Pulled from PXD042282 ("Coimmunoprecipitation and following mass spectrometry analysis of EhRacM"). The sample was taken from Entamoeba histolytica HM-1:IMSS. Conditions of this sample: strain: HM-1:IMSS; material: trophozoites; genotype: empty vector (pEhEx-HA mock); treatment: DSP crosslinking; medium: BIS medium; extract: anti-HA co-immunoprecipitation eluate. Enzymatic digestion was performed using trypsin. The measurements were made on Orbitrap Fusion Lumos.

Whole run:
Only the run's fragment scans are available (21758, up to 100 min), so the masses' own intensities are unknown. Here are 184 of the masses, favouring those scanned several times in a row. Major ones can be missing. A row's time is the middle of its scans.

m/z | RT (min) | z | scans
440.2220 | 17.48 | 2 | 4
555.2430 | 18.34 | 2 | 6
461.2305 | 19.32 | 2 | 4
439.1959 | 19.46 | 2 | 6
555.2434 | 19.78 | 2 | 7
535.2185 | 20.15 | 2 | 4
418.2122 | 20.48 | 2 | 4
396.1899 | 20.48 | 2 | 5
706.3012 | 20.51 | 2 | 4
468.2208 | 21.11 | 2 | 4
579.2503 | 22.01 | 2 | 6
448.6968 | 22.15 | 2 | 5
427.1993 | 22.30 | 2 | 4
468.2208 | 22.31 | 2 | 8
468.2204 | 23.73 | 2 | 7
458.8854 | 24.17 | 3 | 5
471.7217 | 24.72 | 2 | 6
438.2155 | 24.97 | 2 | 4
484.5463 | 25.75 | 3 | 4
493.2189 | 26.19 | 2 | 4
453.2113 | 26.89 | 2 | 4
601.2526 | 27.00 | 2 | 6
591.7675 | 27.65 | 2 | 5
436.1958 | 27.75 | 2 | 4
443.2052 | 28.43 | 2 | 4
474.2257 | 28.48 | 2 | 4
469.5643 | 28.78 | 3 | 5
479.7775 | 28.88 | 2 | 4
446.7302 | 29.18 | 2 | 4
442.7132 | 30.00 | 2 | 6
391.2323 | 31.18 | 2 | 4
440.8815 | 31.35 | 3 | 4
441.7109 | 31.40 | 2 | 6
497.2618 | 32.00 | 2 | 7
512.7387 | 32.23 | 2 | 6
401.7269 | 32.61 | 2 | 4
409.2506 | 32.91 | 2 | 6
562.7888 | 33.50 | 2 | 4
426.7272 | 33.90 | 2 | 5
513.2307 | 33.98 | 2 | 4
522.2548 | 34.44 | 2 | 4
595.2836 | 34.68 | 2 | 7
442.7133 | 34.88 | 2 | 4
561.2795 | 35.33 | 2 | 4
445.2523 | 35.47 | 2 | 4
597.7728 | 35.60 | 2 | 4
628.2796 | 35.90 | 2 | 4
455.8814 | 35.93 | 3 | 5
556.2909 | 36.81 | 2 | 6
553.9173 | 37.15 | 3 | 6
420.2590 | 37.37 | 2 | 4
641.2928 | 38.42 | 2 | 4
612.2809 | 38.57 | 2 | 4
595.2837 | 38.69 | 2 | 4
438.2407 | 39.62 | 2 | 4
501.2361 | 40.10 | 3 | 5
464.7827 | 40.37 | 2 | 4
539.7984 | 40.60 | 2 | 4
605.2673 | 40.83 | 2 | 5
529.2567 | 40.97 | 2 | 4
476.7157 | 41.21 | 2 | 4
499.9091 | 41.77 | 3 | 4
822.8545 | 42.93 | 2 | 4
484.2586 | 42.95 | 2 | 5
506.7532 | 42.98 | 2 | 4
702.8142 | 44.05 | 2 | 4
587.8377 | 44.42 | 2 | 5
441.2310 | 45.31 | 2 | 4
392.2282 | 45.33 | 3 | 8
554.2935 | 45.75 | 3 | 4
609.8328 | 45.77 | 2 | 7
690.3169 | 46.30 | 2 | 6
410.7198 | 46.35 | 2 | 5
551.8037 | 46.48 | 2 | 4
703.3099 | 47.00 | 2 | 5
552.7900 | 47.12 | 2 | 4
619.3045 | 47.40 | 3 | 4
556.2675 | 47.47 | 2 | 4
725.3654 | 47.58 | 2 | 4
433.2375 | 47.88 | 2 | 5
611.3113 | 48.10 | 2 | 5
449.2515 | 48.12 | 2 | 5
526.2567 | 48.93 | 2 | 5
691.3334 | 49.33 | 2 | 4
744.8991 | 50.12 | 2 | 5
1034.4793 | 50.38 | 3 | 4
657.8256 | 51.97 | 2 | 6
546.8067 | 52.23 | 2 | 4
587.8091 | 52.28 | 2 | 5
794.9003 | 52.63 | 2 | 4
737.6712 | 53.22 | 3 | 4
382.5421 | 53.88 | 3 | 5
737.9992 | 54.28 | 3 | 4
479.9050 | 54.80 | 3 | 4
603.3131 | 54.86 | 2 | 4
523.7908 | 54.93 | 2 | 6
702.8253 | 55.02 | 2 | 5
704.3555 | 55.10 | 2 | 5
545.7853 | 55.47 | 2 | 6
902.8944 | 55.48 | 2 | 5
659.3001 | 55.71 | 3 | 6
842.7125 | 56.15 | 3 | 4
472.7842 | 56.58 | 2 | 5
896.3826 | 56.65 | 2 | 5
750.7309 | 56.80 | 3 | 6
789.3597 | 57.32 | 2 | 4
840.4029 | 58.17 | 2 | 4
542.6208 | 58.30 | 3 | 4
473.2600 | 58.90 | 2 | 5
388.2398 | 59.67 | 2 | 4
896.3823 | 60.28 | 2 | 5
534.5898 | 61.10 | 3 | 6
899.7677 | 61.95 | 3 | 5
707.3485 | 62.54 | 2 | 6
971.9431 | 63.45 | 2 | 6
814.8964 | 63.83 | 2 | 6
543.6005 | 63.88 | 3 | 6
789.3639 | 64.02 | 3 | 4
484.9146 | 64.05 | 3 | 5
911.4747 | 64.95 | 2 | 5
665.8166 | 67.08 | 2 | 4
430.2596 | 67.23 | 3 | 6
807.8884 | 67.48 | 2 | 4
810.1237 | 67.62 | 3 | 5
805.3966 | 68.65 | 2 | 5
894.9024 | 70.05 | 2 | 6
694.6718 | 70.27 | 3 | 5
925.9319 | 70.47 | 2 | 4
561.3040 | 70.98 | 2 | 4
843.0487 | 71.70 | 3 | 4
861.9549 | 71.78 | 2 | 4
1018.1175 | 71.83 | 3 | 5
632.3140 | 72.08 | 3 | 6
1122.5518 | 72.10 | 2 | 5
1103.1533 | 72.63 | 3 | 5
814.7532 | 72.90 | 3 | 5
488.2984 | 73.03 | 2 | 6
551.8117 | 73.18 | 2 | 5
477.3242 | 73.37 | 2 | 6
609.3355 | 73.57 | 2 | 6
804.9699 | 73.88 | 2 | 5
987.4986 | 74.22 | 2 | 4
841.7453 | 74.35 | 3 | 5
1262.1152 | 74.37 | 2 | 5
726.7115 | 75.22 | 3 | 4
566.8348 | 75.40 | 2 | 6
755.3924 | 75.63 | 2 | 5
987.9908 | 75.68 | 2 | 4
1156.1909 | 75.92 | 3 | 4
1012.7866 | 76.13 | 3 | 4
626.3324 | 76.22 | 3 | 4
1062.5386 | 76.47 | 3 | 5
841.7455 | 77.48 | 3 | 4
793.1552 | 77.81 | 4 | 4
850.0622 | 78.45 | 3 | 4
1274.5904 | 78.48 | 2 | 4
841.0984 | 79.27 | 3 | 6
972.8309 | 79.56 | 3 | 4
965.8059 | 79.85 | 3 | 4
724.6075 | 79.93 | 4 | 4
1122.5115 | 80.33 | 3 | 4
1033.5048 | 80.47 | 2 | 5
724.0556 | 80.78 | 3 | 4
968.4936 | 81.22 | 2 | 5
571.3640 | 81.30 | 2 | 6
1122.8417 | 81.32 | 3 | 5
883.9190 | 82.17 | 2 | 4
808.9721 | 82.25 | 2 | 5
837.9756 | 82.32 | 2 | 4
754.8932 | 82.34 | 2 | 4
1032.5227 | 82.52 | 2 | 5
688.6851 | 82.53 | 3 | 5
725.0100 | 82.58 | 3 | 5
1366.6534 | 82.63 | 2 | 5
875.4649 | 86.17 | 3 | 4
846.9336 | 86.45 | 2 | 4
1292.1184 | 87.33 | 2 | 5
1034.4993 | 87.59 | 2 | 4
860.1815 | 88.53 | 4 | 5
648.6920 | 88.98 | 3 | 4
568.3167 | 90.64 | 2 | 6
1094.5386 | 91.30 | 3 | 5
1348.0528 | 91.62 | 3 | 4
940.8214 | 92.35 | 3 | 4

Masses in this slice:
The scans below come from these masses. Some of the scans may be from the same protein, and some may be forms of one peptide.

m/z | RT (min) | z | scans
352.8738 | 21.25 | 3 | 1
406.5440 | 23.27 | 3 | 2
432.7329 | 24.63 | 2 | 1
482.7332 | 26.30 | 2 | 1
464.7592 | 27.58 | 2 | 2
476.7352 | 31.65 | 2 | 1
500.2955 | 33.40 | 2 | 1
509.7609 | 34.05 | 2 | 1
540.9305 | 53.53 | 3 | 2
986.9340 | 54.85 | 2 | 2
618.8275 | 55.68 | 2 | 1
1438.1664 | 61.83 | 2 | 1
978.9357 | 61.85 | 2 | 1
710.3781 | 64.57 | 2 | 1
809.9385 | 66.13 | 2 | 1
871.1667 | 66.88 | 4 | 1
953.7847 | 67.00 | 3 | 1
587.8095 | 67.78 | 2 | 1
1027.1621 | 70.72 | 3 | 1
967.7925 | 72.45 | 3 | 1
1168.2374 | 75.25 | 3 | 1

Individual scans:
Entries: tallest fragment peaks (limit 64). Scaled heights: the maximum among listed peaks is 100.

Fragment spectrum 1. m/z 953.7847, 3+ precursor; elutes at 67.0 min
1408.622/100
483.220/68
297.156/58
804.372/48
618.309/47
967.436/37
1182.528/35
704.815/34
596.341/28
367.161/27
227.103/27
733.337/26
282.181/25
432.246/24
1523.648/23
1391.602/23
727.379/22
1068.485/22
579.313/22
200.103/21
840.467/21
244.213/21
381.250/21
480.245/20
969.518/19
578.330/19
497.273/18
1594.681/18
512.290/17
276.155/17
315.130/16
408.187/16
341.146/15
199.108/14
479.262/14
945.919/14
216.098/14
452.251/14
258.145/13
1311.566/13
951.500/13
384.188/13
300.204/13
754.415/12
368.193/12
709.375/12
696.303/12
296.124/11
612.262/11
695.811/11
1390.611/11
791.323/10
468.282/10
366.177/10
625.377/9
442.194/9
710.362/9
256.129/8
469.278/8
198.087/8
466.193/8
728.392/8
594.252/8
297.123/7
Possible sequences:
#1 QSPAIVMIEPAQADPENTYADGEGVEK (99%)
Ion assignments: 276.155 -> y2; 432.246 -> y4; 618.309 -> y6; 733.337 -> y7; 804.372 -> y8; 967.436 -> y9; 1068.485 -> y10; 1182.528 -> y11; 1311.566 -> y12; 1408.622 -> y13; 704.815 -> y13^2+; 1523.648 -> y14; 1594.681 -> y15; 945.919 -> y18^2+; 216.098 -> b2; 384.188 -> b4; 497.273 -> b5; 596.341 -> b6; 727.379 -> b7; 840.467 -> b8; 258.145 -> y2-H2O; 1390.611 -> y13-H2O; 1391.602 -> y13-NH3; 695.811 -> y13-H2O^2+; 696.303 -> y13-NH3^2+; 198.087 -> b2-H2O; 296.124 -> b3-NH3; 366.177 -> b4-H2O; 367.161 -> b4-NH3; 479.262 -> b5-H2O; 480.245 -> b5-NH3; 578.330 -> b6-H2O; 579.313 -> b6-NH3; 709.375 -> b7-H2O; 951.500 -> b9-H2O; 469.278 -> a5; 199.108 -> EP-CO internal; 200.103 -> AQ internal; 227.103 -> EP internal; 256.129 -> SPA internal; 282.181 -> PAI internal; 297.156 -> PAQ internal; 315.130 -> QAD internal; 341.146 -> PEN internal; 368.193 -> PAQA internal; 381.250 -> PAIV internal; 442.194 -> PENT internal; 483.220 -> PAQAD internal; 512.290 -> PAIVM internal; 625.377 -> PAIVMI internal

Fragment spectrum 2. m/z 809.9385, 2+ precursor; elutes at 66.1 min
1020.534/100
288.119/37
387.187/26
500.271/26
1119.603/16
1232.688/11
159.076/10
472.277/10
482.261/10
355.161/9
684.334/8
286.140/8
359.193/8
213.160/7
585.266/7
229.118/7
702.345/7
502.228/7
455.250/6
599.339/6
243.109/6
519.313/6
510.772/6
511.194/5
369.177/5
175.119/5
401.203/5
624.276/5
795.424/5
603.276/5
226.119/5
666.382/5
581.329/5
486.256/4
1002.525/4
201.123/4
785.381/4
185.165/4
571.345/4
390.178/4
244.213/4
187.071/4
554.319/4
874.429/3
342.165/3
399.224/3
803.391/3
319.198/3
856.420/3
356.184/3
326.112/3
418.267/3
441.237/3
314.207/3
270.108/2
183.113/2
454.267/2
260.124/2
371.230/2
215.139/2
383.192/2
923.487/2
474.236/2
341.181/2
Possible sequences:
#1 TGEVLVPQEFTVTAK (99%)
Ion assignments: 319.198 -> y3; 418.267 -> y4; 519.313 -> y5; 666.382 -> y6; 795.424 -> y7; 923.487 -> y8; 1020.534 -> y9; 510.772 -> y9^2+; 1119.603 -> y10; 1232.688 -> y11; 159.076 -> b2; 288.119 -> b3; 387.187 -> b4; 500.271 -> b5; 599.339 -> b6; 201.123 -> y2-NH3; 1002.525 -> y9-H2O; 270.108 -> b3-H2O; 369.177 -> b4-H2O; 482.261 -> b5-H2O; 581.329 -> b6-H2O; 260.124 -> a3; 359.193 -> a4; 472.277 -> a5; 571.345 -> a6; 185.165 -> VL-CO internal; 187.071 -> GE internal; 213.160 -> VL internal; 226.119 -> PQ internal; 229.118 -> EV internal; 286.140 -> GEV internal; 355.161 -> PQE internal; 399.224 -> GEVL internal; 502.228 -> PQEF internal; 603.276 -> PQEFT internal; 702.345 -> PQEFTV internal

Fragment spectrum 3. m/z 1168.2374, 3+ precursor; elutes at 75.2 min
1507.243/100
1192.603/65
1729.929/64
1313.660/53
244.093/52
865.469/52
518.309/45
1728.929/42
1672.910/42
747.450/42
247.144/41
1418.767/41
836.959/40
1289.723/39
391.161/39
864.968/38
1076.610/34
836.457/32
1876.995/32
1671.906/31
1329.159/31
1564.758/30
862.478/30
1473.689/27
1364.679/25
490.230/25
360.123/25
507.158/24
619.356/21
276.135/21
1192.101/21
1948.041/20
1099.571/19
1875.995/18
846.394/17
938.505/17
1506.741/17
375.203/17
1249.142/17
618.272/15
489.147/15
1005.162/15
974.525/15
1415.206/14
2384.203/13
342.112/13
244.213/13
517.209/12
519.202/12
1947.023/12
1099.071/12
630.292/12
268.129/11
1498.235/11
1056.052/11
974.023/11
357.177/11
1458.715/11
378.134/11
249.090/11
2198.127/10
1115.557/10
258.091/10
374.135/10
Possible sequences:
#1 VFQDPSTAC[+57.0215]IGESYAFGPGVEGGVTIDKTPVFR picked at isotope +1 (99%)
Ion assignments: 518.309 -> y4; 619.356 -> y5; 747.450 -> y6; 862.478 -> y7; 1076.610 -> y9; 1289.723 -> y12; 1418.767 -> y13; 1671.906 -> y16; 836.457 -> y16^2+; 1728.929 -> y17; 864.968 -> y17^2+; 1875.995 -> y18; 938.505 -> y18^2+; 1947.023 -> y19; 974.023 -> y19^2+; 1099.071 -> y21^2+; 1192.101 -> y23^2+; 1506.741 -> y29^2+; 247.144 -> b2; 375.203 -> b3; 490.230 -> b4; 846.394 -> b8; 1498.235 -> y29-NH3^2+; 244.093 -> EGG internal; 276.135 -> AFG internal; 357.177 -> PSTA internal; 391.161 -> FQD internal; 517.209 -> PSTAC[+57.0215] internal; 630.292 -> PSTAC[+57.0215]I internal; 836.959 -> y16^2+ 13C; 865.469 -> y17^2+ 13C; 974.525 -> y19^2+ 13C; 1099.571 -> y21^2+ 13C; 1192.603 -> y23^2+ 13C; 1507.243 -> y29^2+ 13C; 1672.910 -> y16 13C; 1729.929 -> y17 13C; 1876.995 -> y18 13C; 1948.041 -> y19 13C

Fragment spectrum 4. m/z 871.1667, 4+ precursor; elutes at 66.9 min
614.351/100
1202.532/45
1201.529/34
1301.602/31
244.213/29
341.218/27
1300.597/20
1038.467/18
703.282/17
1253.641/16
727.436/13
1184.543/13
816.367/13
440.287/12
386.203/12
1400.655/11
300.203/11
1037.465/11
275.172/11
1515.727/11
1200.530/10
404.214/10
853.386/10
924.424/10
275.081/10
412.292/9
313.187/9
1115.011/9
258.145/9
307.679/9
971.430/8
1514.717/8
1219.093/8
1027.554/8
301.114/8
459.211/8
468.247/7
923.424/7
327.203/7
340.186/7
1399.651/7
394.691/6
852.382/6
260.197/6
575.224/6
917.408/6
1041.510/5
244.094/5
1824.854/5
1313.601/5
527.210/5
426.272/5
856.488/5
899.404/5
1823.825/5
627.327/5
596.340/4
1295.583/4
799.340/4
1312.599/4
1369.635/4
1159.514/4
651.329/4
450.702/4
Possible sequences:
#1 NC[+57.0215]KGDQITQGGVTWNAHVFDPEGNEIPIEQK (99%)
Ion assignments: 275.172 -> y2; 404.214 -> y3; 614.351 -> y5; 307.679 -> y5^2+; 727.436 -> y6; 1253.641 -> y11; 627.327 -> y11^2+; 1515.727 -> y13; 1219.093 -> y22^2+; 275.081 -> b2; 575.224 -> b5; 703.282 -> b6; 816.367 -> b7; 917.408 -> b8; 459.211 -> b8^2+; 1159.514 -> b11; 1115.011 -> b20^2+; 1313.601 -> b24^2+; 258.145 -> y2-NH3; 386.203 -> y3-H2O; 596.340 -> y5-H2O; 799.340 -> b7-NH3; 899.404 -> b8-H2O; 450.702 -> b8-NH3^2+; 244.094 -> DQ internal; 301.114 -> GDQ internal; 340.186 -> EIP internal; 468.247 -> PIEQ internal; 527.210 -> PEGNE internal
Probable co-eluting peptide: ILNVVYNASDNDFVR, charge 2, m/z 869.94; its peaks: 341.218 -> b3; 440.287 -> b4; 852.382 -> y7; 923.424 -> y8; 1037.465 -> y9; 1200.530 -> y10

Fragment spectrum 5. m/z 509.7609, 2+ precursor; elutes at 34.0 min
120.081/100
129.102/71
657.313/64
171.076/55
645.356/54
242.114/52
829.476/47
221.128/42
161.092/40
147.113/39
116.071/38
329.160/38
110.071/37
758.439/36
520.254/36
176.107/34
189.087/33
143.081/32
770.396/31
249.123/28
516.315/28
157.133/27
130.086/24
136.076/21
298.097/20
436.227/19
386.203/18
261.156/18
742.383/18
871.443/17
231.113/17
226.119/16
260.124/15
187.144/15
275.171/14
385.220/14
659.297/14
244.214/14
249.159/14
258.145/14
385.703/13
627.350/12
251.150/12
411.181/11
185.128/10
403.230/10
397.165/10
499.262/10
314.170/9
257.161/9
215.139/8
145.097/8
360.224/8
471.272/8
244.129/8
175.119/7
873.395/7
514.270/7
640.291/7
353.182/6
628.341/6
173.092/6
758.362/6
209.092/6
Possible sequences:
#1 FTIHC[+57.0215]VNK (99%)
Ion assignments: 147.113 -> y1; 261.156 -> y2; 360.224 -> y3; 520.254 -> y4; 657.313 -> y5; 329.160 -> y5^2+; 770.396 -> y6; 385.703 -> y6^2+; 871.443 -> y7; 436.227 -> y7^2+; 249.123 -> b2; 499.262 -> b4; 659.297 -> b5; 758.362 -> b6; 129.102 -> y1-H2O; 130.086 -> y1-NH3; 244.129 -> y2-NH3; 640.291 -> y5-NH3; 231.113 -> b2-H2O; 221.128 -> a2; 471.272 -> a4; 397.165 -> HC[+57.0215]V internal; 411.181 -> IHC[+57.0215] internal; 110.071 -> immonium H; 120.081 -> immonium F
Probable co-eluting peptide: STAIELQQK, charge 2, m/z 509.28; its peaks: 189.087 -> b2; 260.124 -> b3; 275.171 -> y2; 403.230 -> y3; 516.315 -> y4; 645.356 -> y5; 758.439 -> y6; 829.476 -> y7

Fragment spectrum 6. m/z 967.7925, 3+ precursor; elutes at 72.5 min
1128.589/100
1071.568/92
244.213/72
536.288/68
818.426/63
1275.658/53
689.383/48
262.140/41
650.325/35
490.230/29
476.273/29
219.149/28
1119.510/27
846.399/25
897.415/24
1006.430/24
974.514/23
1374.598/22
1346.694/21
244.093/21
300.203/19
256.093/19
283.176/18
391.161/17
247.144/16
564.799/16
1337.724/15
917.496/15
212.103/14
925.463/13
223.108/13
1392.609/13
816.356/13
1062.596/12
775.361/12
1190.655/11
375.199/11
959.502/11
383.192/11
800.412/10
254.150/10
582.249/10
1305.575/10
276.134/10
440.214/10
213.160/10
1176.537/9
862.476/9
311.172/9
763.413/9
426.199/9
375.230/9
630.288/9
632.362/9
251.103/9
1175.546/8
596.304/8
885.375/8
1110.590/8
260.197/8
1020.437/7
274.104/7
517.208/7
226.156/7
Possible sequences:
#1 VFQDPSTAC[+57.0215]IGESYAFGPGVEGGVTIDK (99%)
Ion assignments: 262.140 -> y2; 476.273 -> y4; 632.362 -> y6; 689.383 -> y7; 818.426 -> y8; 917.496 -> y9; 974.514 -> y10; 1071.568 -> y11; 536.288 -> y11^2+; 1128.589 -> y12; 564.799 -> y12^2+; 1275.658 -> y13; 1346.694 -> y14; 247.144 -> b2; 375.199 -> b3; 490.230 -> b4; 775.361 -> b7; 846.399 -> b8; 1006.430 -> b9; 1119.510 -> b10; 1176.537 -> b11; 1305.575 -> b12; 1392.609 -> b13; 800.412 -> y8-H2O; 1374.598 -> b13-H2O; 219.149 -> a2; 212.103 -> GPG internal; 223.108 -> SY-CO internal; 244.093 -> QD internal; 251.103 -> SY internal; 254.150 -> PGV internal; 256.093 -> GES-H2O internal; 274.104 -> GES internal; 276.134 -> FQ internal; 311.172 -> GPGV internal; 383.192 -> PGVE internal; 391.161 -> FQD internal; 440.214 -> PGVEG internal; 517.208 -> PSTAC[+57.0215] internal; 630.288 -> PSTAC[+57.0215]I internal

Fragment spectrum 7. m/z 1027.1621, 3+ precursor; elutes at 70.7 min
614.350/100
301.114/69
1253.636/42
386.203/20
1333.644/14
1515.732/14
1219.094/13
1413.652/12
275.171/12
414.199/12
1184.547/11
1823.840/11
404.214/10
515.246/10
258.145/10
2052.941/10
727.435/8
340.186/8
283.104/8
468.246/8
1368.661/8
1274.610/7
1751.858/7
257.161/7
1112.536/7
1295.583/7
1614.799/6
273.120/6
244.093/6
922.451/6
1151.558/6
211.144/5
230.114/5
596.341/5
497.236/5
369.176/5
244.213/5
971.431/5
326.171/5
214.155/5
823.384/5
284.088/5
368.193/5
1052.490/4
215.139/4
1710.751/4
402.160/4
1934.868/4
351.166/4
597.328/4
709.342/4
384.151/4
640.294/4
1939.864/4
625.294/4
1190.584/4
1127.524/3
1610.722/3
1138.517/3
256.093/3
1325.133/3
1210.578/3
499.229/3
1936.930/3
Relative to scan 4, the neutral mass is about 402.17 Da lighter. Shared peaks include that scan's y2, y3, y5, y6, y11, y13 and y22^2+. Moved by the same mass: scan 4's b6 to 301.114 (b3 here), b7 to 414.199 (b4 here), b8 to 515.246 (b5 here).
Possible sequences:
#1 GDQITQGGVTWNAHVFDPEGNEIPIEQK (99%)
Ion assignments: 275.171 -> y2; 404.214 -> y3; 614.350 -> y5; 727.435 -> y6; 1253.636 -> y11; 1368.661 -> y12; 1515.732 -> y13; 1614.799 -> y14; 1751.858 -> y15; 1936.930 -> y17; 1112.536 -> y19^2+; 1190.584 -> y21^2+; 1219.094 -> y22^2+; 1333.644 -> y24^2+; 301.114 -> b3; 414.199 -> b4; 515.246 -> b5; 2052.941 -> b19; 257.161 -> y2-H2O; 258.145 -> y2-NH3; 386.203 -> y3-H2O; 596.341 -> y5-H2O; 597.328 -> y5-NH3; 1210.578 -> y22-NH3^2+; 1274.610 -> y23-NH3^2+; 1325.133 -> y24-NH3^2+; 283.104 -> b3-H2O; 284.088 -> b3-NH3; 497.236 -> b5-H2O; 625.294 -> b6-H2O; 273.120 -> a3; 211.144 -> IP internal; 215.139 -> IT internal; 230.114 -> TQ internal; 244.093 -> DQ internal; 340.186 -> EIP internal; 468.246 -> PIEQ internal; 499.229 -> HVFD internal; 640.294 -> PEGNEI internal

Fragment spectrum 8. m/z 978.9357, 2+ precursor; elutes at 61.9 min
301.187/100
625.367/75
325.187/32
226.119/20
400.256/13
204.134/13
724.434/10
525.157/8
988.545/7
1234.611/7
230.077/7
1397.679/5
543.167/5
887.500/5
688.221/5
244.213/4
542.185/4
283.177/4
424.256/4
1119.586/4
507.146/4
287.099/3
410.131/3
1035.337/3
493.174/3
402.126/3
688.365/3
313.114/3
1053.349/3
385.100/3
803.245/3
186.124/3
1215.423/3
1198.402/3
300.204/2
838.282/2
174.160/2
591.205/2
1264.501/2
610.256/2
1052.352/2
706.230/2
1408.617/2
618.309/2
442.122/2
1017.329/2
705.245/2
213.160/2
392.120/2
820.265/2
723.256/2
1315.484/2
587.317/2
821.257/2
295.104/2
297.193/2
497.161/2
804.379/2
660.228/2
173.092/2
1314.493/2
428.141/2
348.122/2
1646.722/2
Possible sequences:
#1 DNGDGTYDMTYVPQVPGK (99%)
Ion assignments: 204.134 -> y2; 301.187 -> y3; 400.256 -> y4; 625.367 -> y6; 724.434 -> y7; 887.500 -> y8; 988.545 -> y9; 1119.586 -> y10; 1234.611 -> y11; 1397.679 -> y12; 230.077 -> b2; 287.099 -> b3; 402.126 -> b4; 723.256 -> b7; 838.282 -> b8; 186.124 -> y2-H2O; 283.177 -> y3-H2O; 385.100 -> b4-NH3; 442.122 -> b5-NH3; 542.185 -> b6-H2O; 543.167 -> b6-NH3; 705.245 -> b7-H2O; 706.230 -> b7-NH3; 821.257 -> b8-NH3; 1053.349 -> b10-NH3; 1215.423 -> b11-H2O; 1314.493 -> b12-H2O; 1315.484 -> b12-NH3; 226.119 -> PQ internal; 325.187 -> VPQ internal; 348.122 -> DMT internal; 424.256 -> VPQV internal

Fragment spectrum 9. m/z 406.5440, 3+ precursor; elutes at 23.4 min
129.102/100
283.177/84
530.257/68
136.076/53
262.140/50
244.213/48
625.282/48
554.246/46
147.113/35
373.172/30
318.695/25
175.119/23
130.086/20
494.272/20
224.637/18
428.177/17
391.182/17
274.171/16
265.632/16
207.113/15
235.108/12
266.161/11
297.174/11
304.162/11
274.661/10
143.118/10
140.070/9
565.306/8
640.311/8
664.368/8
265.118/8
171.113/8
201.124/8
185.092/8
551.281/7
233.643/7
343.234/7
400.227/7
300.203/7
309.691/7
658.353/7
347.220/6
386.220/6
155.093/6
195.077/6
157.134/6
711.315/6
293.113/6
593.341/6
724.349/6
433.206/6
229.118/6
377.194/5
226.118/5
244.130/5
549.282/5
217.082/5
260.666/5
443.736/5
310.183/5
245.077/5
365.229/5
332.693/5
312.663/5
Possible sequences:
#1 HKVEVAYEDK (99%)
Ion assignments: 147.113 -> y1; 262.140 -> y2; 391.182 -> y3; 554.246 -> y4; 625.282 -> y5; 724.349 -> y6; 266.161 -> b2; 365.229 -> b3; 494.272 -> b4; 593.341 -> b5; 297.174 -> b5^2+; 332.693 -> b6^2+; 129.102 -> y1-H2O; 130.086 -> y1-NH3; 244.130 -> y2-H2O; 373.172 -> y3-H2O; 347.220 -> b3-H2O; 136.076 -> immonium Y

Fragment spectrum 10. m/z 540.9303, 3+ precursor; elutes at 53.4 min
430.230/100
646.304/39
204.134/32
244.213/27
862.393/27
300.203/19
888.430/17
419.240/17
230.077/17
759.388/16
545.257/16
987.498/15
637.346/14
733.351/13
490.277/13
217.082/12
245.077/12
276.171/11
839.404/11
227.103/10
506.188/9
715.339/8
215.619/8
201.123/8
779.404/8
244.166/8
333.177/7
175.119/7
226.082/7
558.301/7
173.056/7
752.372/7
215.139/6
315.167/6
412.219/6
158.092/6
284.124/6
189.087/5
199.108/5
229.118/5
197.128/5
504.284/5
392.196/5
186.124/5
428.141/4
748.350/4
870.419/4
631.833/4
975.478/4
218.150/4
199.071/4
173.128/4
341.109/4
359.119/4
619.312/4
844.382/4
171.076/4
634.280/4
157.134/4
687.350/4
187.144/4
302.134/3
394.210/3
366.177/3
Possible sequences:
#1 GGDEFKVEITDPEGK (99%)
Ion assignments: 204.134 -> y2; 333.177 -> y3; 430.230 -> y4; 215.619 -> y4^2+; 545.257 -> y5; 646.304 -> y6; 759.388 -> y7; 888.430 -> y8; 987.498 -> y9; 558.301 -> y10^2+; 631.833 -> y11^2+; 230.077 -> b3; 359.119 -> b4; 506.188 -> b5; 634.280 -> b6; 733.351 -> b7; 862.393 -> b8; 975.478 -> b9; 186.124 -> y2-H2O; 315.167 -> y3-H2O; 412.219 -> y4-H2O; 870.419 -> y8-H2O; 687.350 -> y12-H2O^2+; 341.109 -> b4-H2O; 715.339 -> b7-H2O; 844.382 -> b8-H2O; 173.056 -> GD internal; 187.144 -> IT-CO internal; 189.087 -> TD-CO internal; 197.128 -> IT-H2O internal; 199.071 -> TD-H2O internal; 199.108 -> PE-CO internal; 201.123 -> VE-CO internal; 215.139 -> IT internal; 217.082 -> TD internal; 227.103 -> PE internal; 229.118 -> VE internal; 245.077 -> DE internal; 276.171 -> FK internal; 284.124 -> PEG internal; 504.284 -> EFKV internal

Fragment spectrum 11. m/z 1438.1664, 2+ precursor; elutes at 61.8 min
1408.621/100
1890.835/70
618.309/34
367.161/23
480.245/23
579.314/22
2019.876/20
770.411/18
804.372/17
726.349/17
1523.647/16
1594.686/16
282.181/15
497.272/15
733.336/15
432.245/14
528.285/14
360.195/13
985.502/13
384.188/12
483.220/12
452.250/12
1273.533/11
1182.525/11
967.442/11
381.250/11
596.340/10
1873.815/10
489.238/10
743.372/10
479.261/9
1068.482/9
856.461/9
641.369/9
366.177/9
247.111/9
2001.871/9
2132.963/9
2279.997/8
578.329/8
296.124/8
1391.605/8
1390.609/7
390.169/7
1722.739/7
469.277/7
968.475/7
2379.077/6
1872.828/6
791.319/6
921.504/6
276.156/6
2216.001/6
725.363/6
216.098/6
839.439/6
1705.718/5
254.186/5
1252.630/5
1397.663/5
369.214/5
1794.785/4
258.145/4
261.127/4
Compared with scan 1, this peptide measures about 15.99 Da heavier. Shared peaks include that scan's y7, y8, y9, y10, y11, y13, y14 and y15. Moved by the same mass: that scan's b7 to 743.372, b8 to 856.461.
Possible sequences:
#1 QSPAIVM[+15.9949]IEPAQADPENTYADGEGVEK (99%)
Ion assignments: 276.156 -> y2; 432.245 -> y4; 618.309 -> y6; 733.336 -> y7; 804.372 -> y8; 967.442 -> y9; 1068.482 -> y10; 1182.525 -> y11; 1408.621 -> y13; 1523.647 -> y14; 1594.686 -> y15; 1722.739 -> y16; 1890.835 -> y18; 2019.876 -> y19; 2132.963 -> y20; 2279.997 -> y21; 2379.077 -> y22; 216.098 -> b2; 384.188 -> b4; 497.272 -> b5; 596.340 -> b6; 743.372 -> b7; 856.461 -> b8; 985.502 -> b9; 258.145 -> y2-H2O; 1390.609 -> y13-H2O; 1391.605 -> y13-NH3; 1705.718 -> y16-NH3; 1872.828 -> y18-H2O; 1873.815 -> y18-NH3; 2001.871 -> y19-H2O; 2216.001 -> y21-CH4SO; 296.124 -> b3-NH3; 366.177 -> b4-H2O; 367.161 -> b4-NH3; 479.261 -> b5-H2O; 480.245 -> b5-NH3; 578.329 -> b6-H2O; 579.314 -> b6-NH3; 725.363 -> b7-H2O; 726.349 -> b7-NH3; 839.439 -> b8-NH3; 921.504 -> b9-CH4SO; 968.475 -> b9-NH3; 469.277 -> a5; 247.111 -> VM[+15.9949] internal; 261.127 -> M[+15.9949]I internal; 282.181 -> PAI internal; 360.195 -> IVM[+15.9949] internal; 369.214 -> SPAI internal; 381.250 -> PAIV internal; 390.169 -> M[+15.9949]IE internal; 483.220 -> PAQAD internal; 489.238 -> VM[+15.9949]IE internal; 528.285 -> PAIVM[+15.9949] internal; 641.369 -> PAIVM[+15.9949]I internal

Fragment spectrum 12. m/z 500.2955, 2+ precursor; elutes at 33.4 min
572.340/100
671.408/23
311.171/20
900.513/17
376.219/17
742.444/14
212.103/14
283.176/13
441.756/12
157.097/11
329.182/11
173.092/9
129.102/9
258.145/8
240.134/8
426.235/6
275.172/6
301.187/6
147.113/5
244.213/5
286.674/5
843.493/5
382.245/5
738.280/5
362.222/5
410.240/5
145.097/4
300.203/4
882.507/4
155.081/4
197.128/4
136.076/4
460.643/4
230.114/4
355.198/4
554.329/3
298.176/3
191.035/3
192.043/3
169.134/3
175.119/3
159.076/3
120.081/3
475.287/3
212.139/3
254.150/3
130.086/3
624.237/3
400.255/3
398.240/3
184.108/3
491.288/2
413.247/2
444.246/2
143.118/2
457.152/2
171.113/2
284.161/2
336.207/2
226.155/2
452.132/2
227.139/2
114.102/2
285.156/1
Possible sequences:
#1 VGTAVPVTGAK (99%)
Ion assignments: 147.113 -> y1; 275.172 -> y3; 376.219 -> y4; 475.287 -> y5; 572.340 -> y6; 286.674 -> y6^2+; 671.408 -> y7; 336.207 -> y7^2+; 742.444 -> y8; 843.493 -> y9; 900.513 -> y10; 157.097 -> b2; 258.145 -> b3; 329.182 -> b4; 130.086 -> y1-NH3; 554.329 -> y6-H2O; 413.247 -> y9-H2O^2+; 882.507 -> y10-H2O; 441.756 -> y10-H2O^2+; 240.134 -> b3-H2O; 311.171 -> b4-H2O; 410.240 -> b5-H2O; 129.102 -> a2; 301.187 -> a4; 491.288 -> p-H2O^2+; 143.118 -> AV-CO internal; 145.097 -> TA-CO internal; 155.081 -> TA-H2O internal; 159.076 -> GT internal; 169.134 -> VP-CO internal; 171.113 -> AV internal; 173.092 -> TA internal; 197.128 -> VP internal; 212.103 -> GTA-H2O internal; 230.114 -> GTA internal; 298.176 -> PVT internal; 355.198 -> PVTG internal; 426.235 -> PVTGA internal

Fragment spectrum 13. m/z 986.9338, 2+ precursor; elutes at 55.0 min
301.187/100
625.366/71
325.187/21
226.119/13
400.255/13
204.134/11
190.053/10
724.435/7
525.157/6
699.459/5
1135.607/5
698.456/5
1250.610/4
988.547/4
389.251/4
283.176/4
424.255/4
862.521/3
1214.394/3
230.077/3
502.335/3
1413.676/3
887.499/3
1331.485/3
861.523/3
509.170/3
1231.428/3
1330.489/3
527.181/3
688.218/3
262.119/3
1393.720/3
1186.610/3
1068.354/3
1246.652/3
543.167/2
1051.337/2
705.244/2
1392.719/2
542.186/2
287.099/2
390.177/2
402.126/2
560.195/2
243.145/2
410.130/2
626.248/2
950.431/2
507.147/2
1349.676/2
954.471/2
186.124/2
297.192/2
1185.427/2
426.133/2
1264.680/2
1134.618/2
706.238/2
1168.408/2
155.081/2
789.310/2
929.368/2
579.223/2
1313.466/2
Against scan 8, the neutral mass is about 16.00 Da heavier. Recurring here: scan 8's b4, y2, y3, y4, y6, y7, y8 and y9. Shifted by that mass: scan 8's y11 to 1250.610, y12 to 1413.676.
Possible sequences:
#1 DNGDGTYDM[+15.9949]TYVPQVPGK (99%)
Ion assignments: 204.134 -> y2; 301.187 -> y3; 400.255 -> y4; 625.366 -> y6; 724.435 -> y7; 887.499 -> y8; 988.547 -> y9; 1250.610 -> y11; 1413.676 -> y12; 230.077 -> b2; 287.099 -> b3; 402.126 -> b4; 560.195 -> b6; 186.124 -> y2-H2O; 283.176 -> y3-H2O; 1186.610 -> y11-CH4SO; 1349.676 -> y12-CH4SO; 542.186 -> b6-H2O; 543.167 -> b6-NH3; 705.244 -> b7-H2O; 706.238 -> b7-NH3; 1068.354 -> b10-H2O; 1185.427 -> b11-CH4SO; 1231.428 -> b11-H2O; 1330.489 -> b12-H2O; 1331.485 -> b12-NH3; 155.081 -> PG internal; 226.119 -> PQ internal; 325.187 -> VPQ internal; 424.255 -> VPQV internal; 426.133 -> YDM[+15.9949] internal; 527.181 -> TYDM[+15.9949] internal

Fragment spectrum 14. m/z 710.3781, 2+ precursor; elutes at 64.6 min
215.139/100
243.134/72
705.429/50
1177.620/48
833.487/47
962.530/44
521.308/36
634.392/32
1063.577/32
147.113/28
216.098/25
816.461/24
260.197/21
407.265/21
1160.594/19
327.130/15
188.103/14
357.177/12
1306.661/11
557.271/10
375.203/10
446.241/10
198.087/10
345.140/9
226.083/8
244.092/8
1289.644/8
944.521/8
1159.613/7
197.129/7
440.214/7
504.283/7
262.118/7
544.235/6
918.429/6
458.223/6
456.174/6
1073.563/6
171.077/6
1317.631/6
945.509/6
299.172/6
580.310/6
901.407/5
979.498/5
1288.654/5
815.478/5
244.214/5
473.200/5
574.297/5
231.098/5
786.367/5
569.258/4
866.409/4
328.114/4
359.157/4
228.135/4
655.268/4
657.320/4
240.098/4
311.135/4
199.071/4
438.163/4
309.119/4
Possible sequences:
#1 LENTEQALNFIK (99%)
Ion assignments: 147.113 -> y1; 260.197 -> y2; 407.265 -> y3; 521.308 -> y4; 634.392 -> y5; 705.429 -> y6; 833.487 -> y7; 962.530 -> y8; 1063.577 -> y9; 1177.620 -> y10; 1306.661 -> y11; 243.134 -> b2; 357.177 -> b3; 458.223 -> b4; 786.367 -> b7; 504.283 -> y4-NH3; 816.461 -> y7-NH3; 944.521 -> y8-H2O; 945.509 -> y8-NH3; 1159.613 -> y10-H2O; 1160.594 -> y10-NH3; 580.310 -> y10-H2O^2+; 1288.654 -> y11-H2O; 1289.644 -> y11-NH3; 440.214 -> b4-H2O; 569.258 -> b5-H2O; 215.139 -> a2; 188.103 -> NT-CO internal; 198.087 -> NT-H2O internal; 216.098 -> NT internal; 226.083 -> EN-H2O internal; 228.135 -> LN internal; 231.098 -> TE internal; 244.092 -> EN internal; 262.118 -> NF internal; 299.172 -> ALN internal; 327.130 -> ENT-H2O internal; 345.140 -> ENT internal; 359.157 -> TEQ internal; 375.203 -> LNF internal; 446.241 -> ALNF internal; 473.200 -> NTEQ internal

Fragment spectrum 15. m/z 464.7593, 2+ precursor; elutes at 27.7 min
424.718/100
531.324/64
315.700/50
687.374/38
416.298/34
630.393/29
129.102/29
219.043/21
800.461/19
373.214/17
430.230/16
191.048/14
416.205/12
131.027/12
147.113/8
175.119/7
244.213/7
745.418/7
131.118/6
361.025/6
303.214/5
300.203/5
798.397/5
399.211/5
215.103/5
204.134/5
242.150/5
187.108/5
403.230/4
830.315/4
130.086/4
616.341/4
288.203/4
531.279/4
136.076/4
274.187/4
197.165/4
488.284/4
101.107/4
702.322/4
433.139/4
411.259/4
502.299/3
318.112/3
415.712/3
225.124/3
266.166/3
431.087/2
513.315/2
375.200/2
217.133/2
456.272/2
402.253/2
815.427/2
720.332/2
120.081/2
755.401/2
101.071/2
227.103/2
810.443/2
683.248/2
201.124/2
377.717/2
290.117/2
Possible sequences:
#1 IQGVTPEGK (99%)
Ion assignments: 147.113 -> y1; 204.134 -> y2; 430.230 -> y4; 531.279 -> y5; 687.374 -> y7; 815.427 -> y8; 242.150 -> b2; 129.102 -> y1-H2O; 130.086 -> y1-NH3; 187.108 -> y2-NH3; 798.397 -> y8-NH3; 399.211 -> y8-H2O^2+; 225.124 -> b2-NH3; 101.071 -> immonium Q; 101.107 -> immonium K
Probable co-eluting peptide: KLAQLAER, charge 2, m/z 464.78; its peaks: 175.119 -> y1; 375.200 -> y3; 488.284 -> y4; 616.341 -> y5; 800.461 -> y7

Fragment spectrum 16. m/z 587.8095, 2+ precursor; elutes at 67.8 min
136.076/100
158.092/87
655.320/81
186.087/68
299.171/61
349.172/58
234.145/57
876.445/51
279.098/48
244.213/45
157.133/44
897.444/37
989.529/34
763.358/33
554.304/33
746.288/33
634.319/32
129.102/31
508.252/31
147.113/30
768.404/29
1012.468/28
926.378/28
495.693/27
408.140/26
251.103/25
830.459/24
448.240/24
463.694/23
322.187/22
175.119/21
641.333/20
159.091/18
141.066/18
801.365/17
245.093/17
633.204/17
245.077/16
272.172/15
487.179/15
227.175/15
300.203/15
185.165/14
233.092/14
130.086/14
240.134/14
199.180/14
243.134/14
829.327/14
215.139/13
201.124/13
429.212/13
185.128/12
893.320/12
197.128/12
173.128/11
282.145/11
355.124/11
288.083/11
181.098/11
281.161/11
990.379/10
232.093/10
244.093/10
Possible sequences:
#1 NALLEWVN[+0.9840]SK (99%)
Ion assignments: 147.113 -> y1; 234.145 -> y2; 349.172 -> y3; 448.240 -> y4; 634.319 -> y5; 763.358 -> y6; 876.445 -> y7; 989.529 -> y8; 186.087 -> b2; 299.171 -> b3; 129.102 -> y1-H2O; 130.086 -> y1-NH3; 281.161 -> b3-H2O; 282.145 -> b3-NH3; 158.092 -> a2; 429.212 -> LEW internal; 159.091 -> immonium W

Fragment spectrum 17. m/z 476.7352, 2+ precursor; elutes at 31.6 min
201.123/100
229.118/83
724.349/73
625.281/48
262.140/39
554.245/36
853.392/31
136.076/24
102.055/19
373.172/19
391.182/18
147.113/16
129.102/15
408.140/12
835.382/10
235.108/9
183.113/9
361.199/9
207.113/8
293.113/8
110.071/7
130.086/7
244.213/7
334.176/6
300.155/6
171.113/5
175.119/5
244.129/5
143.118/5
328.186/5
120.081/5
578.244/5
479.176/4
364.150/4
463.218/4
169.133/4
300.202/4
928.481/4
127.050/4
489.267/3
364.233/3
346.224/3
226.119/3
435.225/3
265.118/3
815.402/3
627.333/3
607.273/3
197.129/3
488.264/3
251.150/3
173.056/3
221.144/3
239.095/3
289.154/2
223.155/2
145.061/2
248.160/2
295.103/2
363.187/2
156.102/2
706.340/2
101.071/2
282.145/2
Against scan 9, the neutral mass is about 265.15 Da lighter. Recurring here: that scan's y1, y2, y3, y4, y5 and y6. Moved by the same mass: scan 9's b4 to 229.118 (b2 here), b5 to 328.186 (b3 here).
Possible sequences:
#1 VEVAYEDK (99%)
Ion assignments: 147.113 -> y1; 262.140 -> y2; 391.182 -> y3; 554.245 -> y4; 625.281 -> y5; 724.349 -> y6; 853.392 -> y7; 229.118 -> b2; 328.186 -> b3; 129.102 -> y1-H2O; 130.086 -> y1-NH3; 244.129 -> y2-H2O; 373.172 -> y3-H2O; 607.273 -> y5-H2O; 706.340 -> y6-H2O; 835.382 -> y7-H2O; 201.123 -> a2; 143.118 -> VA-CO internal; 171.113 -> VA internal; 207.113 -> AY-CO internal; 235.108 -> AY internal; 265.118 -> YE-CO internal; 282.145 -> EVA-H2O internal; 293.113 -> YE internal; 300.155 -> EVA internal; 334.176 -> VAY internal; 364.150 -> AYE internal; 408.140 -> YED internal; 463.218 -> EVAY internal; 479.176 -> AYED internal; 102.055 -> immonium E; 136.076 -> immonium Y

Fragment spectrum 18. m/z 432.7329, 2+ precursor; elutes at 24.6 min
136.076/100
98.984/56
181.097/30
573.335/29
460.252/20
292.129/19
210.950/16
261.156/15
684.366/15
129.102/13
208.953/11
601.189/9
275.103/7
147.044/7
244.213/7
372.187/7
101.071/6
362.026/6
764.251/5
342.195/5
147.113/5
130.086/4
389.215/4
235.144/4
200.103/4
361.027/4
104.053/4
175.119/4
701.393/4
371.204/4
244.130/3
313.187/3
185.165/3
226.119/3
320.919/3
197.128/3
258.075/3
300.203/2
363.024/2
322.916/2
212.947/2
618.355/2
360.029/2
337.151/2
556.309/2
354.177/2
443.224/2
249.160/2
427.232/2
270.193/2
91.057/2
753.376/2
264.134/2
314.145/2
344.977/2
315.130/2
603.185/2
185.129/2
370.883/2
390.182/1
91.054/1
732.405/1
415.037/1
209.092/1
Possible sequences:
#1 YQIAQNK (99%)
Ion assignments: 147.113 -> y1; 261.156 -> y2; 389.215 -> y3; 460.252 -> y4; 573.335 -> y5; 701.393 -> y6; 292.129 -> b2; 129.102 -> y1-H2O; 130.086 -> y1-NH3; 244.130 -> y2-NH3; 371.204 -> y3-H2O; 372.187 -> y3-NH3; 443.224 -> y4-NH3; 556.309 -> y5-NH3; 684.366 -> y6-NH3; 275.103 -> b2-NH3; 264.134 -> a2; 185.129 -> IA internal; 200.103 -> AQ internal; 313.187 -> QIA internal; 314.145 -> AQN internal; 427.232 -> IAQN internal; 101.071 -> immonium Q; 136.076 -> immonium Y

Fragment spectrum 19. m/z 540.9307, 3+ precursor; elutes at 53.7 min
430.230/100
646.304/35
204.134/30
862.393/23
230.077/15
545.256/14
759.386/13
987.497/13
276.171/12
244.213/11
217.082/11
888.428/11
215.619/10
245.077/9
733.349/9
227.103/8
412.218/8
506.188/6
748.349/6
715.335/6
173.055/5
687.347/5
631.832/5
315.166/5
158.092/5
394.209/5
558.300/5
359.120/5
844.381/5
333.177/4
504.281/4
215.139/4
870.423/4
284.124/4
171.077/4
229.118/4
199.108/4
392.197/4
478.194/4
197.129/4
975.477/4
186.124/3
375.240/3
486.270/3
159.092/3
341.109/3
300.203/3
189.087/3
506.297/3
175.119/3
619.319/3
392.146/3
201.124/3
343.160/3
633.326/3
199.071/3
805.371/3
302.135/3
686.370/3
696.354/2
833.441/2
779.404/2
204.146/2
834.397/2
The same precursor as scan 10 and at about the same time. Shared peaks include that scan's y4^2+, y5, y6, y7, y8, y9, y10^2+ and y11^2+.
Possible sequences:
#1 GGDEFKVEITDPEGK (99%)
Ion assignments: 204.134 -> y2; 333.177 -> y3; 430.230 -> y4; 215.619 -> y4^2+; 545.256 -> y5; 646.304 -> y6; 759.386 -> y7; 888.428 -> y8; 987.497 -> y9; 558.300 -> y10^2+; 631.832 -> y11^2+; 696.354 -> y12^2+; 230.077 -> b3; 359.120 -> b4; 506.188 -> b5; 733.349 -> b7; 862.393 -> b8; 975.477 -> b9; 186.124 -> y2-H2O; 315.166 -> y3-H2O; 412.218 -> y4-H2O; 870.423 -> y8-H2O; 687.347 -> y12-H2O^2+; 341.109 -> b4-H2O; 715.335 -> b7-H2O; 844.381 -> b8-H2O; 478.194 -> a5; 834.397 -> a8; 173.055 -> GD internal; 189.087 -> TD-CO internal; 197.129 -> IT-H2O internal; 199.071 -> TD-H2O internal; 199.108 -> PE-CO internal; 201.124 -> VE-CO internal; 215.139 -> IT internal; 217.082 -> TD internal; 227.103 -> PE internal; 229.118 -> VE internal; 245.077 -> DE internal; 276.171 -> FK internal; 284.124 -> PEG internal; 375.240 -> FKV internal; 392.146 -> DEF internal; 504.281 -> EFKV internal

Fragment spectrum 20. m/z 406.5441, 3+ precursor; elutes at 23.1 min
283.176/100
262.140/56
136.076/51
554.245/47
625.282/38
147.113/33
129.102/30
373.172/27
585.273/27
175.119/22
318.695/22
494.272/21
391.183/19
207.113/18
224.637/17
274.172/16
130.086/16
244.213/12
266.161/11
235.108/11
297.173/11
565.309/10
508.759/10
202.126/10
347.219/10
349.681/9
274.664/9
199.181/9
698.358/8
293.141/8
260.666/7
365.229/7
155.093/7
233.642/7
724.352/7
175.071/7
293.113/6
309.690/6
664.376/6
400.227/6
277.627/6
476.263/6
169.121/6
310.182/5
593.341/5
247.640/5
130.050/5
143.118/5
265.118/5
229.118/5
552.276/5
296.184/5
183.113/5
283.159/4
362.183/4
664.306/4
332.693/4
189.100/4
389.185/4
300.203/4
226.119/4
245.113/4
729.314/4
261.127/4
The same precursor as scan 9 and at about the same time. Recurring here: that scan's b5^2+, b6^2+, y1, y2, y3, y4, y5 and y6.
Possible sequences:
#1 HKVEVAYEDK (99%)
Ion assignments: 147.113 -> y1; 262.140 -> y2; 391.183 -> y3; 554.245 -> y4; 277.627 -> y4^2+; 625.282 -> y5; 724.352 -> y6; 266.161 -> b2; 365.229 -> b3; 494.272 -> b4; 247.640 -> b4^2+; 593.341 -> b5; 297.173 -> b5^2+; 664.376 -> b6; 332.693 -> b6^2+; 129.102 -> y1-H2O; 130.086 -> y1-NH3; 245.113 -> y2-NH3; 373.172 -> y3-H2O; 347.219 -> b3-H2O; 476.263 -> b4-H2O; 207.113 -> AY-CO internal; 229.118 -> VE internal; 235.108 -> AY internal; 265.118 -> YE-CO internal; 293.113 -> YE internal; 136.076 -> immonium Y

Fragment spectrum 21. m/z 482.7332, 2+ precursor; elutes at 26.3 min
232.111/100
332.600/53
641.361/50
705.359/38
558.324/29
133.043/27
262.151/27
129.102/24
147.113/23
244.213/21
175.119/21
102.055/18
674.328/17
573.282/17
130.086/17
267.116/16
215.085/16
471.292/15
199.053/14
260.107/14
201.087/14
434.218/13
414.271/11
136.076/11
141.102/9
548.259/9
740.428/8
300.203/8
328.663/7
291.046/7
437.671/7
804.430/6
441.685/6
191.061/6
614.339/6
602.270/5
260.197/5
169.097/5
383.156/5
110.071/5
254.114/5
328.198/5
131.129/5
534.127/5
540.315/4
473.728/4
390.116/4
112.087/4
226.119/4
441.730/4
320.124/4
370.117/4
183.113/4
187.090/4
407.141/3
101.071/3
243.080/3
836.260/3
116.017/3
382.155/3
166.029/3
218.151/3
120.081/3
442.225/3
Possible sequences:
#1 C[+57.0215]VM[+15.9949]SGPGLK (99%)
Ion assignments: 147.113 -> y1; 260.197 -> y2; 414.271 -> y4; 471.292 -> y5; 558.324 -> y6; 705.359 -> y7; 804.430 -> y8; 260.107 -> b2; 407.141 -> b3; 129.102 -> y1-H2O; 130.086 -> y1-NH3; 540.315 -> y6-H2O; 641.361 -> y7-CH4SO; 740.428 -> y8-CH4SO; 133.043 -> a1; 232.111 -> a2; 473.728 -> p-H2O^2+

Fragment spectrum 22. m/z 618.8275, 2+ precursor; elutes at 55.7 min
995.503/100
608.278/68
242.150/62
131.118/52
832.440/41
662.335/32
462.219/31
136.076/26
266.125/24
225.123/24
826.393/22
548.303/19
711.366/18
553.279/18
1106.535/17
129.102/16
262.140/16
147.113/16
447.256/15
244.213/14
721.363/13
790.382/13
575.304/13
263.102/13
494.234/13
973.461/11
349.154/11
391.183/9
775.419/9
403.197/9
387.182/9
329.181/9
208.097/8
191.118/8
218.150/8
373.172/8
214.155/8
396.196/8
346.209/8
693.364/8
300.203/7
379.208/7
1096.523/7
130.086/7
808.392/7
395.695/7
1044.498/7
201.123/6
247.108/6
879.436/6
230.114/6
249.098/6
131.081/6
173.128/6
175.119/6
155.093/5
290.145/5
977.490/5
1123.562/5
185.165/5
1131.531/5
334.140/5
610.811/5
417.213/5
Possible sequences:
#1 IQYGLSIAEDK (99%)
Ion assignments: 147.113 -> y1; 262.140 -> y2; 391.183 -> y3; 462.219 -> y4; 575.304 -> y5; 662.335 -> y6; 775.419 -> y7; 832.440 -> y8; 995.503 -> y9; 1123.562 -> y10; 242.150 -> b2; 129.102 -> y1-H2O; 130.086 -> y1-NH3; 373.172 -> y3-H2O; 379.208 -> y7-H2O^2+; 977.490 -> y9-H2O; 1106.535 -> y10-NH3; 553.279 -> y10-H2O^2+; 225.123 -> b2-NH3; 214.155 -> a2; 173.128 -> LS-CO internal; 201.123 -> LS internal; 349.154 -> QYG internal; 136.076 -> immonium Y
Probable co-eluting peptide: HQLDNISAFDYTTQAK, charge 3, m/z 617.97; its peaks: 218.150 -> y2; 266.125 -> b2; 346.209 -> y3; 447.256 -> y4; 494.234 -> b4; 548.303 -> y5; 608.278 -> b5; 711.366 -> y6; 721.363 -> b6; 808.392 -> b7; 826.393 -> y7; 879.436 -> b8; 973.461 -> y8; 1044.498 -> y9; 1131.531 -> y10

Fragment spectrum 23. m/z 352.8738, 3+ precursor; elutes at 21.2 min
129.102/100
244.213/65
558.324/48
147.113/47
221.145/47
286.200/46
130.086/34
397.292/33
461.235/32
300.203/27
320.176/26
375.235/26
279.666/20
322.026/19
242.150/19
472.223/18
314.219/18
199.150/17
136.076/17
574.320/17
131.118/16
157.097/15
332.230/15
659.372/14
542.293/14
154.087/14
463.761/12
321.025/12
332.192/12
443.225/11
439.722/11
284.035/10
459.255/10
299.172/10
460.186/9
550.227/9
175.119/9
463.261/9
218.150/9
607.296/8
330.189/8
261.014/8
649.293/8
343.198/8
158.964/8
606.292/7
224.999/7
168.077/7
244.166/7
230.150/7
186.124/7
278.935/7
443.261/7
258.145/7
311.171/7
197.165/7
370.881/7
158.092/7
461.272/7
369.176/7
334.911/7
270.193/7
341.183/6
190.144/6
Relative to scan 15, this peptide measures about 128.10 Da heavier. Recurring here: that scan's b2 and y1. Moved by the same mass: scan 15's y2 to 332.230 (y3 here), y4 to 558.324 (y5 here), y5 to 659.372 (y6 here).
Possible sequences:
#1 IQGVTPEGKK (99%)
Ion assignments: 147.113 -> y1; 332.230 -> y3; 461.272 -> y4; 558.324 -> y5; 279.666 -> y5^2+; 659.372 -> y6; 330.189 -> y6^2+; 242.150 -> b2; 299.172 -> b3; 129.102 -> y1-H2O; 130.086 -> y1-NH3; 314.219 -> y3-H2O; 443.261 -> y4-H2O; 463.261 -> y9-H2O^2+; 258.145 -> GVT internal

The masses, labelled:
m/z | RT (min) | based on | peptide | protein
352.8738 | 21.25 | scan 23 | IQGVTPEGKK | Filamin 2, putative (C4LZ72)
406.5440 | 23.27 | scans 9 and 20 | HKVEVAYEDK | Filamin 2, putative (C4LZ72)
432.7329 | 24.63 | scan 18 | YQIAQNK | Filamin 2, putative (C4LZ72)
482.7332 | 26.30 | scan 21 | C[+57.0215]VM[+15.9949]SGPGLK | Filamin 2, putative (C4LZ72)
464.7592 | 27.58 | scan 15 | IQGVTPEGK | Filamin 2, putative (C4LZ72)
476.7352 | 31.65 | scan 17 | VEVAYEDK | Filamin 2, putative (C4LZ72)
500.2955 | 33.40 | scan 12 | VGTAVPVTGAK | Filamin 2, putative (C4LZ72)
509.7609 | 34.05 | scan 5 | FTIHC[+57.0215]VNK | Filamin 2, putative (C4LZ72)
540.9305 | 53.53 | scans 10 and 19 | GGDEFKVEITDPEGK | Filamin 2, putative (C4LZ72)
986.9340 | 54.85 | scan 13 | DNGDGTYDM[+15.9949]TYVPQVPGK | Filamin 2, putative (C4LZ72)
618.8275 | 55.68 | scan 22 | IQYGLSIAEDK | Filamin 2, putative (C4LZ72)
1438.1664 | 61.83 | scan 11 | QSPAIVM[+15.9949]IEPAQADPENTYADGEGVEK | Filamin 2, putative (C4LZ72)
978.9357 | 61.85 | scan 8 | DNGDGTYDMTYVPQVPGK | Filamin 2, putative (C4LZ72)
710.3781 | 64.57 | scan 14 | LENTEQALNFIK | Filamin 2, putative (C4LZ72)
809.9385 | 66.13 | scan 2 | TGEVLVPQEFTVTAK | Filamin 2, putative (C4LZ72)
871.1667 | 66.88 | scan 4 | NC[+57.0215]KGDQITQGGVTWNAHVFDPEGNEIPIEQK | Filamin 2, putative (C4LZ72)
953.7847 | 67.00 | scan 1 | QSPAIVMIEPAQADPENTYADGEGVEK | Filamin 2, putative (C4LZ72)
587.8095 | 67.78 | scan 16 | NALLEWVN[+0.9840]SK | Filamin 2, putative (C4LZ72)
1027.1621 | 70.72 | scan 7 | GDQITQGGVTWNAHVFDPEGNEIPIEQK | Filamin 2, putative (C4LZ72)
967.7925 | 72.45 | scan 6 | VFQDPSTAC[+57.0215]IGESYAFGPGVEGGVTIDK | Filamin 2, putative (C4LZ72)
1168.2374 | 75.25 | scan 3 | VFQDPSTAC[+57.0215]IGESYAFGPGVEGGVTIDKTPVFR picked at isotope +1 | Filamin 2, putative (C4LZ72)

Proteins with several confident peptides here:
- Scans 1, 2, 3, 4, 5, 6, 7, 8, 9, 10, 11, 12, 13, 14, 15, 16, 17, 18, 19, 20, 21, 22 and 23: 19 peptides of Filamin 2, putative (EHI_104630, C4LZ72). These scans cover residues 68-79, 112-118, 124-133, 179-189, 250-332, 336-362, 372-390, 446-488 and 492-506 of its 857 residues.